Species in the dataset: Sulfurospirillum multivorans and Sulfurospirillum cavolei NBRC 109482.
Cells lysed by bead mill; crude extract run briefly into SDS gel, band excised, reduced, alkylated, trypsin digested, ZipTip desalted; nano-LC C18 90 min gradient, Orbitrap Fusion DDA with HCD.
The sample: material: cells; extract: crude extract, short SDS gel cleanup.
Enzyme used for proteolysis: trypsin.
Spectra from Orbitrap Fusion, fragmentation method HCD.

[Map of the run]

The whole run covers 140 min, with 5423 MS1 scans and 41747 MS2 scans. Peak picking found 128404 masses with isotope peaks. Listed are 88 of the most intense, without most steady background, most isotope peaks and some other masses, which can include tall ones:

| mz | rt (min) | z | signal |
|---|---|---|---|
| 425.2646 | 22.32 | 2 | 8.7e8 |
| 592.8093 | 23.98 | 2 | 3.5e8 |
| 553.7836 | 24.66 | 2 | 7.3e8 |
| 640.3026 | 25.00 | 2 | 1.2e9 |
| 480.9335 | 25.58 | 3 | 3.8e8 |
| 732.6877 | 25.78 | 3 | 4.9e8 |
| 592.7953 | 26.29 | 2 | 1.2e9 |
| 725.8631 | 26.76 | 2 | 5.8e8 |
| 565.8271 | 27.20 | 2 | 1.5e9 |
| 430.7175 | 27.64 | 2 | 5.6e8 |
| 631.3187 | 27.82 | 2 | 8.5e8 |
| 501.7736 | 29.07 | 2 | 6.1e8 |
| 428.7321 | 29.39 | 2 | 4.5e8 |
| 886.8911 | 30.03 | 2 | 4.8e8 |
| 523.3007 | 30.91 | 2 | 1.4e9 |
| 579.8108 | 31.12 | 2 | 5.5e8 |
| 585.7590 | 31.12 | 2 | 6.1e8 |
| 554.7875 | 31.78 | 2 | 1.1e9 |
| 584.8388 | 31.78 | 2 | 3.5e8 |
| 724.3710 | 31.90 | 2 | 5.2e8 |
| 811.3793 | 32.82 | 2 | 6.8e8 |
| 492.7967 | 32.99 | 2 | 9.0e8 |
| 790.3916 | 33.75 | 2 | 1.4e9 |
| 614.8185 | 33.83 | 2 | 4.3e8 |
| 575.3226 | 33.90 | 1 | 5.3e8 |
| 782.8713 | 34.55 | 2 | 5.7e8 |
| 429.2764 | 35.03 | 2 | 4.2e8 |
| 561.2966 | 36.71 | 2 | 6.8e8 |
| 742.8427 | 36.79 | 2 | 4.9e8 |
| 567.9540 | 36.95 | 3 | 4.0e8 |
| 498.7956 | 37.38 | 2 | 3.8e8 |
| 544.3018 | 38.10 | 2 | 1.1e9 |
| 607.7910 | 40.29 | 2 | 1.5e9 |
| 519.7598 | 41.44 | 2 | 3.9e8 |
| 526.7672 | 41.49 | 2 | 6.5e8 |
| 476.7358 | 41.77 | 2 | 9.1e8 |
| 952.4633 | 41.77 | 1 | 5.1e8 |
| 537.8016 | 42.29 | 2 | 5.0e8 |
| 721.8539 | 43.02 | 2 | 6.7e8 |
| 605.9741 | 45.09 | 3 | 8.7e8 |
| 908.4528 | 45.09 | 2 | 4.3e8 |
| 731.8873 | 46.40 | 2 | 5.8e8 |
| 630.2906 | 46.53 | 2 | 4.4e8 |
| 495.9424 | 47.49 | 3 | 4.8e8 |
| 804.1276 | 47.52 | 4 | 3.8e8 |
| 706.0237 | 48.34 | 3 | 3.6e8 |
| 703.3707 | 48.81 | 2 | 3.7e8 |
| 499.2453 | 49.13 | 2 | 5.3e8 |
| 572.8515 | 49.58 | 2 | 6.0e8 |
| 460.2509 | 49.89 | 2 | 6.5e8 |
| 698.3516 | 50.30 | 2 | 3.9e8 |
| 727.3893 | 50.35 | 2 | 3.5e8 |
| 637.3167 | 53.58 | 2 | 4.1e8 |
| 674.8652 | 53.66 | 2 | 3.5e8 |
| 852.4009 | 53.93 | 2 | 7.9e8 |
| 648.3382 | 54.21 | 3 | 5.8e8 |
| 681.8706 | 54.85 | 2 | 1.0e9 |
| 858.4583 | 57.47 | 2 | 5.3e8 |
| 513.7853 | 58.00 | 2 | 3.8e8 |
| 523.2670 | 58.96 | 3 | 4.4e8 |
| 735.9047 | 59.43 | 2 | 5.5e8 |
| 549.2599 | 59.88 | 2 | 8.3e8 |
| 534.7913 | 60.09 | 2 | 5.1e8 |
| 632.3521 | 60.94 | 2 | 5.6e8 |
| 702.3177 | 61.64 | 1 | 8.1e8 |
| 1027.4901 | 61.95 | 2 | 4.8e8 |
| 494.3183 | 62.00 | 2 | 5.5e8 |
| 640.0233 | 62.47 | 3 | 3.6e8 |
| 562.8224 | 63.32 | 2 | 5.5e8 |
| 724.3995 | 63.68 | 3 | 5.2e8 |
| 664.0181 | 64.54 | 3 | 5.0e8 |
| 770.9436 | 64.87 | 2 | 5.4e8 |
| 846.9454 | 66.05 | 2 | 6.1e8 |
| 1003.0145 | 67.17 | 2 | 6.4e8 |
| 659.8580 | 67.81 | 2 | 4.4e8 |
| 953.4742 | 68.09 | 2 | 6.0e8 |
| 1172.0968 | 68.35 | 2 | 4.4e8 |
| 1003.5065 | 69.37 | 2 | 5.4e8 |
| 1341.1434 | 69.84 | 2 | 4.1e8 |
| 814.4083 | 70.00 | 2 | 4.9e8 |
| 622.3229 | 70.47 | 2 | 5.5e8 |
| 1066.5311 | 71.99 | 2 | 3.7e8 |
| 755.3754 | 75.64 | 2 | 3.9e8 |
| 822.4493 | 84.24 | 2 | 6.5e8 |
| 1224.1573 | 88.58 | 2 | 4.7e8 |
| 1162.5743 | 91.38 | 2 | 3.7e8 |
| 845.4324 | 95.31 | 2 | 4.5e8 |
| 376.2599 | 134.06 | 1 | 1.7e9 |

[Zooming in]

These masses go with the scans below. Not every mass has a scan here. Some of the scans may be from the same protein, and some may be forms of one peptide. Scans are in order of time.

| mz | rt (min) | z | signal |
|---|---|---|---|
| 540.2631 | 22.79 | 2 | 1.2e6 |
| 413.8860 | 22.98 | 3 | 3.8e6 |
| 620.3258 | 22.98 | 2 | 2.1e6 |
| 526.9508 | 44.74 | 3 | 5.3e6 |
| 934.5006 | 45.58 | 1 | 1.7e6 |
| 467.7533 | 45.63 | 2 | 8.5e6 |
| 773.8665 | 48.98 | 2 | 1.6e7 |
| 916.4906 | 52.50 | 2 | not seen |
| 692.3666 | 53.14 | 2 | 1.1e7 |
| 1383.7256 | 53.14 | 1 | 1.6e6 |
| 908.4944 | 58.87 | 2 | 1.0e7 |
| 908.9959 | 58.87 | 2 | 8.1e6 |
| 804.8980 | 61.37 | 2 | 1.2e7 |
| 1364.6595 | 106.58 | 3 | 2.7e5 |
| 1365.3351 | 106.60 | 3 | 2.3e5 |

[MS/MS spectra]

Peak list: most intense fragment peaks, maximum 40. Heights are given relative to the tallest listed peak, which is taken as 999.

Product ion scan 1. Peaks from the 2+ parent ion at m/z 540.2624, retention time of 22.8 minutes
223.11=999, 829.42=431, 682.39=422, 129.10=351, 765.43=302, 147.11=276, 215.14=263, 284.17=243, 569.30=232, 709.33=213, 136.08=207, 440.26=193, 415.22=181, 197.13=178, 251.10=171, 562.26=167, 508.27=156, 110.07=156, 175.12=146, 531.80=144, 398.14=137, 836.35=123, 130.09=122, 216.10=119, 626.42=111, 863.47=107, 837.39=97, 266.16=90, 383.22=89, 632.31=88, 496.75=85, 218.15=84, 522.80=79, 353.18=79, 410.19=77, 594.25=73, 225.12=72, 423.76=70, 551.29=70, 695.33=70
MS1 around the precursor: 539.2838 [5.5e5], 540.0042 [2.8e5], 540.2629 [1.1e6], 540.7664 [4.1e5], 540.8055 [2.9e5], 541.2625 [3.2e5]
Rank 1: SYM[+15.9949]LEGVHK, 0.99
From: Glutamate 5-kinase (proB, A0AA86AJR0)
Peak identities:
- 110.07: imm(H)
- 129.10: y1-H2O
- 130.09: y1-NH3
- 136.08: imm(Y)
- 147.11: y1
- 223.11: a2
- 251.10: b2
- 266.16: y2-H2O
- 284.17: y2
- 383.22: y7-CH4SO++
- 398.14: b3
- 415.22: y7++
- 440.26: y4
- 496.75: y8++
- 508.27: parent-CH4SO++
- 551.29: y5-H2O
- 569.30: y5
- 682.39: y6
- 765.43: y7-CH4SO
- 829.42: y7

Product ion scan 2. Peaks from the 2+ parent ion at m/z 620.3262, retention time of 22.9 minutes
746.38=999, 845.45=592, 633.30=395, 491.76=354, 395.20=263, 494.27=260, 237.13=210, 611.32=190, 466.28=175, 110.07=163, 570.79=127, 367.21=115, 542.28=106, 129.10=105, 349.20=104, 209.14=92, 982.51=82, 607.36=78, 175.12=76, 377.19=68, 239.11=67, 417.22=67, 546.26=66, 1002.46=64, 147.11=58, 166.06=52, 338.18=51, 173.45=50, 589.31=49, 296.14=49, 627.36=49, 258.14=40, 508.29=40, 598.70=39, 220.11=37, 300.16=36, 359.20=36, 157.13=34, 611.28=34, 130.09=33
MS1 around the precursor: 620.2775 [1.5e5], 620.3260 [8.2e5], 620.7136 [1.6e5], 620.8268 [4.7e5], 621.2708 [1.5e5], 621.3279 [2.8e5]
Rank 1: VGTHVLSEQNR, 0.99
From: Glutamate 5-kinase (proB, A0AA86AJR0)
Peak identities:
- 110.07: imm(H)
- 129.10: a2
- 175.12: y1
- 209.14: int(HV-CO)
- 237.13: int(HV)
- 239.11: int(TH)
- 258.14: b3
- 296.14: int(GTH)
- 338.18: int(THV)
- 367.21: a4
- 377.19: b4-H2O
- 395.20: b4
- 417.22: y3
- 466.28: a5
- 491.76: y8++
- 494.27: b5
- 542.28: y9++
- 546.26: y4
- 570.79: y10++
- 607.36: b6
- 611.32: parent-H2O++
- 633.30: y5
- 746.38: y6
- 845.45: y7
- 982.51: y8

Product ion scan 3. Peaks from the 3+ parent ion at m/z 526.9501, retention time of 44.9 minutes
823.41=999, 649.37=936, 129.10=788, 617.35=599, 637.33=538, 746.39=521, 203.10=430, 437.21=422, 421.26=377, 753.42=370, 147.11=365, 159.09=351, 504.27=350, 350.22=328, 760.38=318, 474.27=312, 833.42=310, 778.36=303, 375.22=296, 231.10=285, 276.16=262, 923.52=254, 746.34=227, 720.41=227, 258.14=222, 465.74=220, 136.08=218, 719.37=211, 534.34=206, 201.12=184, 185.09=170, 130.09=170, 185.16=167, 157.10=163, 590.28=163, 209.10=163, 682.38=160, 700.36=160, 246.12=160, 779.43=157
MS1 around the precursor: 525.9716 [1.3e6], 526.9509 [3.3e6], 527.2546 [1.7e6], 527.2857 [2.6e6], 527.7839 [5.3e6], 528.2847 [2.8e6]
Rank 1: IVHAIDPSELEVEK, 0.99
From: Glutamate 5-kinase (proB, A0AA86AJR0)
Peak identities:
- 129.10: y1-H2O
- 130.09: y1-NH3
- 147.11: y1
- 157.10: int(PS-CO)
- 185.09: int(PS)
- 185.16: a2
- 209.10: int(HA)
- 258.14: y2-H2O
- 276.16: y2
- 350.22: b3
- 375.22: y3
- 421.26: b4
- 437.21: int(HAID)
- 465.74: y8++
- 504.27: y4
- 534.34: b5
- 617.35: y5
- 649.37: b6
- 746.39: y6
- 833.42: y7

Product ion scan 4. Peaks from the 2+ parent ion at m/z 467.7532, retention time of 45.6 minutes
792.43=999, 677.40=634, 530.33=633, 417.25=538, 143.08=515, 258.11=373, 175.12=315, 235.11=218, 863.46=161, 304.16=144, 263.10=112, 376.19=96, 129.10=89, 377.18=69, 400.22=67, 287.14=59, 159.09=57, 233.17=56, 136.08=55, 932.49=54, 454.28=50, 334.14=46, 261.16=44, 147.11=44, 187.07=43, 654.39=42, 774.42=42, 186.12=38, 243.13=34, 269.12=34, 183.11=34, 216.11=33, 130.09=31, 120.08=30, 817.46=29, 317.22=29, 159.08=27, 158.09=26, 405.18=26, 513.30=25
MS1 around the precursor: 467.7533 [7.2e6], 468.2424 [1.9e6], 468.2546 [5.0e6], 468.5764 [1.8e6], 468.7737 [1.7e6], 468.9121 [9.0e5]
Rank 1: AADFLLER, 0.99
From: Glutamate 5-kinase (proB, A0AA86AJR0)
Peak identities:
- 120.08: imm(F)
- 143.08: b2
- 158.09: y1-NH3
- 159.08: int(AD-CO)
- 175.12: y1
- 187.07: int(AD)
- 233.17: int(FL-CO)
- 235.11: int(DF-CO)
- 243.13: int(LE)
- 258.11: b3
- 261.16: int(FL)
- 263.10: int(DF)
- 287.14: y2-NH3
- 304.16: y2
- 334.14: int(ADF)
- 376.19: int(DFL)
- 377.18: a4
- 400.22: y3-NH3
- 405.18: b4
- 417.25: y3
- 513.30: y4-NH3
- 530.33: y4
- 677.40: y5
- 774.42: y6-H2O
- 792.43: y6
- 863.46: y7
Apparently also in the isolation window: LNGWDYTVHGIK/3 at m/z 468.24, with y1 147.11, y3 317.22, y4 454.28, y6 654.39, y7 817.46, y8 932.49

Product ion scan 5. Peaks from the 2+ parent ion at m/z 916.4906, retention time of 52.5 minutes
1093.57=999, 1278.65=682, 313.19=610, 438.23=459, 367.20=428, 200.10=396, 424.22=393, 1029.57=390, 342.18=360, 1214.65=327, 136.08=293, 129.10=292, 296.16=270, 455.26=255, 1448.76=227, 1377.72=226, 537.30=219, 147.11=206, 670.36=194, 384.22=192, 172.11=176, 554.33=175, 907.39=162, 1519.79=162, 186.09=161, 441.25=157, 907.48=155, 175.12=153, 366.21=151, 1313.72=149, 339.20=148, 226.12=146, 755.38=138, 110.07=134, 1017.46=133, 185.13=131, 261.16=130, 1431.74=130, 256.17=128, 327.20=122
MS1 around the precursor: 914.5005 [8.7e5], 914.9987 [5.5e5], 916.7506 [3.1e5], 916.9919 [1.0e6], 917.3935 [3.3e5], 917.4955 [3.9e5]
Rank 1: QAIAAVGQPQLM[+15.9949]AIYNK, 0.99
From: Glutamate 5-kinase (proB, A0AA86AJR0)
Peak identities:
- 129.10: y1-H2O
- 136.08: imm(Y)
- 147.11: y1
- 172.11: a2
- 185.13: int(AI)
- 186.09: int(GQ)
- 200.10: b2
- 226.12: int(QP)
- 256.17: int(AIA)
- 261.16: y2
- 296.16: b3-NH3
- 313.19: b3
- 327.20: int(AIAA)
- 339.20: int(PQL)
- 366.21: b4-H2O
- 367.20: b4-NH3
- 384.22: b4
- 424.22: y3
- 438.23: b5-NH3
- 455.26: b5
- 537.30: y4
- 554.33: b6
- 670.36: int(PQLM[+15.9949]AI)
- 755.38: y6
- 907.48: parent-H2O++
- 1029.57: y9-CH4SO
- 1093.57: y9
- 1214.65: y11-CH4SO
- 1278.65: y11
- 1313.72: y12-CH4SO
- 1377.72: y12
- 1448.76: y13
- 1519.79: y14

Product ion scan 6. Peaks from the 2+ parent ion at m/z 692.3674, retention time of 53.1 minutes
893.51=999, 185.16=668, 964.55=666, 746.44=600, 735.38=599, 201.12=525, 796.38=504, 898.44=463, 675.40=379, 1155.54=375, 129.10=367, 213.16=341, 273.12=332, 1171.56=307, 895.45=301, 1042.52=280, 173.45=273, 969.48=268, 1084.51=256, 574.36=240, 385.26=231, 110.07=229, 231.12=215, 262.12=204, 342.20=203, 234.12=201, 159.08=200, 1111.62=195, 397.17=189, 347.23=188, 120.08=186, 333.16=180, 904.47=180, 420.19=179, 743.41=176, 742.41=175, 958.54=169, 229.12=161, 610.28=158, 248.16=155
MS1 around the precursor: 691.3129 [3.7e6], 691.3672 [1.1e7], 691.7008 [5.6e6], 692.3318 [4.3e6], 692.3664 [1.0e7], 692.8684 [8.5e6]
Rank 1: SANFAFATGGIVTK, 0.99
From: Glutamate 5-kinase (proB, A0AA86AJR0)
Peak identities:
- 120.08: imm(F)
- 129.10: y1-H2O
- 159.08: b2
- 248.16: y2
- 273.12: b3
- 333.16: int(ANF)
- 347.23: y3
- 420.19: b4
- 574.36: y6
- 675.40: y7
- 746.44: y8
- 893.51: y9
- 964.55: y10
- 1111.62: y11
Apparently also in the isolation window: EVADAYGLENFR/2 at m/z 692.33, with b2 229.12, y6 735.38, y7 898.44, y8 969.48, y9 1084.51, y10 1155.54

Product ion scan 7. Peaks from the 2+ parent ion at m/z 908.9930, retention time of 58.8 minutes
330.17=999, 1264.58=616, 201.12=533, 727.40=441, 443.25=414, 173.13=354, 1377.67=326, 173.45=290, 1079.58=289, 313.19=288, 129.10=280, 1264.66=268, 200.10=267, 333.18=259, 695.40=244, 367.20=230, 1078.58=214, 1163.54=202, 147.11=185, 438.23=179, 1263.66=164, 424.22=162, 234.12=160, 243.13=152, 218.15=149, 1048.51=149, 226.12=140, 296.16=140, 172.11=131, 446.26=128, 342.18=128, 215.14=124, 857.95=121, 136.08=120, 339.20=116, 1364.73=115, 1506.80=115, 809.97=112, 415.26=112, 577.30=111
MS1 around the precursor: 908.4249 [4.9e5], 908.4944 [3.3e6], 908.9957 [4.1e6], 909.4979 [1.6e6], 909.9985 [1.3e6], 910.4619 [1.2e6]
Rank 1: QAIAAVGQPQLMAIYNK as its M+1 isotope, 0.25
From: Glutamate 5-kinase (proB, A0AA86AJR0), if the peptide is right
Peak identities:
- 129.10: y1-H2O
- 136.08: imm(Y)
- 147.11: y1
- 172.11: a2
- 200.10: b2
- 296.16: b3-NH3
- 313.19: b3
- 367.20: b4-NH3
- 424.22: y3
- 438.23: b5-NH3

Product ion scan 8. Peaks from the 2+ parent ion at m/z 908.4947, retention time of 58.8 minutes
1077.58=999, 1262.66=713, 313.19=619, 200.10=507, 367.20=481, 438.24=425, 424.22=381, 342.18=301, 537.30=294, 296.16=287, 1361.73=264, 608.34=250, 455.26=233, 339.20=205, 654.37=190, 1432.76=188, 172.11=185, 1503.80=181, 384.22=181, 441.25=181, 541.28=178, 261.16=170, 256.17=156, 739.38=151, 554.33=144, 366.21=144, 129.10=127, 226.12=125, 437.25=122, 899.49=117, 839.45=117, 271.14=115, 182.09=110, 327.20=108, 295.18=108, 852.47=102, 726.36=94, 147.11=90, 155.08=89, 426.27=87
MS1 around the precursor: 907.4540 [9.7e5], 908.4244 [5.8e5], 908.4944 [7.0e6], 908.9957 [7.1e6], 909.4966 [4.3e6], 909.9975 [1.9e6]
Relative to scan 5, the neutral mass is about 15.99 Da lighter. Recurring here: that scan's b3, b4, b5, b6, y1, y2, y3 and y4. Shifted by that mass: that scan's y6 to 739.38, y9 to 1077.58, y11 to 1262.66, y12 to 1361.73, y13 to 1432.76.
Rank 1: QAIAAVGQPQLMAIYNK, 0.99
From: Glutamate 5-kinase (proB, A0AA86AJR0)
Peak identities:
- 129.10: y1-H2O
- 147.11: y1
- 172.11: a2
- 182.09: b2-H2O
- 200.10: b2
- 226.12: int(QP)
- 256.17: int(AIA)
- 261.16: y2
- 295.18: b3-H2O
- 296.16: b3-NH3
- 313.19: b3
- 327.20: int(AIAA)
- 339.20: int(PQL)
- 366.21: b4-H2O
- 367.20: b4-NH3
- 384.22: b4
- 424.22: y3
- 437.25: b5-H2O
- 438.24: b5-NH3
- 455.26: b5
- 537.30: y4
- 541.28: int(PQLMA)
- 554.33: b6
- 608.34: y5
- 654.37: int(PQLMAI)
- 739.38: y6
- 852.47: y7
- 899.49: parent-H2O++
- 1077.58: y9
- 1262.66: y11
- 1361.73: y12
- 1432.76: y13
- 1503.80: y14

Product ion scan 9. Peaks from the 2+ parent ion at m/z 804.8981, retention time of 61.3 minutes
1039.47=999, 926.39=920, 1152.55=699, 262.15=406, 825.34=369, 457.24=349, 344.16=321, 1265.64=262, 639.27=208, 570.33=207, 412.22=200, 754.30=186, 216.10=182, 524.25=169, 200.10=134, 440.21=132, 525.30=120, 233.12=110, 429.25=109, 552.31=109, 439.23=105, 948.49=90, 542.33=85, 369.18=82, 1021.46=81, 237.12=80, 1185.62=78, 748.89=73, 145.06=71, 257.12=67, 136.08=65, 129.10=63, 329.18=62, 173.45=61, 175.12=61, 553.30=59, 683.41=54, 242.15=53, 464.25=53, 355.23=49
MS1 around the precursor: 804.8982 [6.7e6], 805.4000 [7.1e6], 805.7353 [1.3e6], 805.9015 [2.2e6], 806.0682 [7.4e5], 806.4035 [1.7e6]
Rank 1: SGAQLLLTADDFDSR, 0.99
From: Glutamate 5-kinase (proB, A0AA86AJR0)
Peak identities:
- 145.06: b2
- 175.12: y1
- 200.10: int(AQ)
- 216.10: b3
- 242.15: int(QL)
- 257.12: int(GAQ)
- 262.15: y2
- 344.16: b4
- 355.23: int(QLL)
- 429.25: a5
- 439.23: b5-H2O
- 440.21: b5-NH3
- 457.24: b5
- 524.25: y4
- 542.33: a6
- 552.31: b6-H2O
- 553.30: b6-NH3
- 570.33: b6
- 639.27: y5
- 683.41: b7
- 754.30: y6
- 825.34: y7
- 926.39: y8
- 1021.46: y9-H2O
- 1039.47: y9
- 1152.55: y10
- 1265.64: y11

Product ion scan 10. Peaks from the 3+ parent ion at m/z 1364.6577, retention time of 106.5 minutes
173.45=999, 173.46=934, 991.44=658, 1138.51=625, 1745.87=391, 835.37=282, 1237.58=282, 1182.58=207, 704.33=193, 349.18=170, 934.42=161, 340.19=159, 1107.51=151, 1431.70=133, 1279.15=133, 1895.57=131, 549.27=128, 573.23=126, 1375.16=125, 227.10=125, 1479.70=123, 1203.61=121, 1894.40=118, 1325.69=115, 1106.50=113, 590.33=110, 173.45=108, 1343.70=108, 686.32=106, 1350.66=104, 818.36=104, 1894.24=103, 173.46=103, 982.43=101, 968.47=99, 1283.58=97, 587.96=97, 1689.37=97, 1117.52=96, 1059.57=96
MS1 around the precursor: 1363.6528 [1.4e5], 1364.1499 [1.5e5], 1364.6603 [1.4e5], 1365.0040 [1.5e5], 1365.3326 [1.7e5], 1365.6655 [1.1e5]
Rank 1: C[+57.0215]TIDTLLENGILPIIN[+0.9840]ENDATATEELVFGDNDQLSSR, 0.45; or C[+57.0215]TIDTLLENGILPIINEN[+0.9840]DATATEELVFGDNDQLSSR, 0.45
From: Glutamate 5-kinase (proB, A0AA86AJR0)
Peak identities for the first candidate:
- 349.18: y3
- 573.23: b5-H2O
- 590.33: y5
- 686.32: b6-H2O
- 704.33: b6
- 934.42: y8
- 991.44: y9
- 1117.52: b10
- 1138.51: y10
- 1237.58: y11
- 1325.69: b12-H2O
- 1343.70: b12
- 1350.66: y12
- 1479.70: y13

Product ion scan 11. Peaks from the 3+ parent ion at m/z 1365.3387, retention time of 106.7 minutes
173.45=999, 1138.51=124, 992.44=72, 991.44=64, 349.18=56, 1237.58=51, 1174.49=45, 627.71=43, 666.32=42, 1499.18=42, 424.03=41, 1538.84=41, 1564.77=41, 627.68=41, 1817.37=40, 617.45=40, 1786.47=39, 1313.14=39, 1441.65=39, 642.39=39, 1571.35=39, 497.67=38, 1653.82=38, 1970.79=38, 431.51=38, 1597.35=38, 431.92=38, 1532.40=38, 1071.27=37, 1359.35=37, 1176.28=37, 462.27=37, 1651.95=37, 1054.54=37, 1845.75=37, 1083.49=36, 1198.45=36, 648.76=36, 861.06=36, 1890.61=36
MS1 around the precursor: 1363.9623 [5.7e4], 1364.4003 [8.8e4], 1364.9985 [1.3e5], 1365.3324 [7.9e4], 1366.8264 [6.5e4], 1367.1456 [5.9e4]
Rank 1: C[+57.0215]TIDTLLENGILPIINENDATATEELVFGDNDQLSSR as its M+3 isotope, 0.50; or C[+57.0215]TIDTLLEN[+0.9840]GILPIINENDATATEELVFGDNDQLSSR as its M+2 isotope, 0.05
From: Glutamate 5-kinase (proB, A0AA86AJR0), if the peptide is right
Peak identities for the first candidate:
- 349.18: y3
- 462.27: y4
- 991.44: y9
- 992.44: y9 M+1
- 1138.51: y10
- 1237.58: y11

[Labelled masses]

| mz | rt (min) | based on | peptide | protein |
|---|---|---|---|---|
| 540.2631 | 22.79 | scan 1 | SYM[+15.9949]LEGVHK | proB |
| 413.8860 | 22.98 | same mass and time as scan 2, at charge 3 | VGTHVLSEQNR | proB |
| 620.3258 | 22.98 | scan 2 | VGTHVLSEQNR | proB |
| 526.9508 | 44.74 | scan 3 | IVHAIDPSELEVEK | proB |
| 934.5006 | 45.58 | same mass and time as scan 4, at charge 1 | AADFLLER | proB |
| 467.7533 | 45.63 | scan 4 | AADFLLER | proB |
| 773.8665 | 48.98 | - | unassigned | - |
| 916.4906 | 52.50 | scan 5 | QAIAAVGQPQLM[+15.9949]AIYNK | proB |
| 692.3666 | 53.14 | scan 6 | SANFAFATGGIVTK | proB |
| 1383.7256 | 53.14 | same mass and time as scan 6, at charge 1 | SANFAFATGGIVTK | proB |
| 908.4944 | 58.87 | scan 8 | QAIAAVGQPQLMAIYNK | proB |
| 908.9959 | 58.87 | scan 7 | QAIAAVGQPQLMAIYNK as its M+1 isotope (only a guess) | proB, if the peptide is right |
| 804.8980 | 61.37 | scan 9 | SGAQLLLTADDFDSR | proB |
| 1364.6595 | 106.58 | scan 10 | C[+57.0215]TIDTLLENGILPIIN[+0.9840]ENDATATEELVFGDNDQLSSR (uncertain) | proB |
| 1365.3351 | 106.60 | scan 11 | C[+57.0215]TIDTLLENGILPIINENDATATEELVFGDNDQLSSR as its M+3 isotope (uncertain) | proB, if the peptide is right |

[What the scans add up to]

- Scans 1, 2, 3, 4, 5, 6, 8, 9 and 10: 8 peptides of Glutamate 5-kinase (proB, A0AA86AJR0). These scans cover residues 8-18, 66-82, 90-104, 112-148, 183-210, 213-220 and 237-245 of its 254 residues. Scans 7 and 11 may belong here too.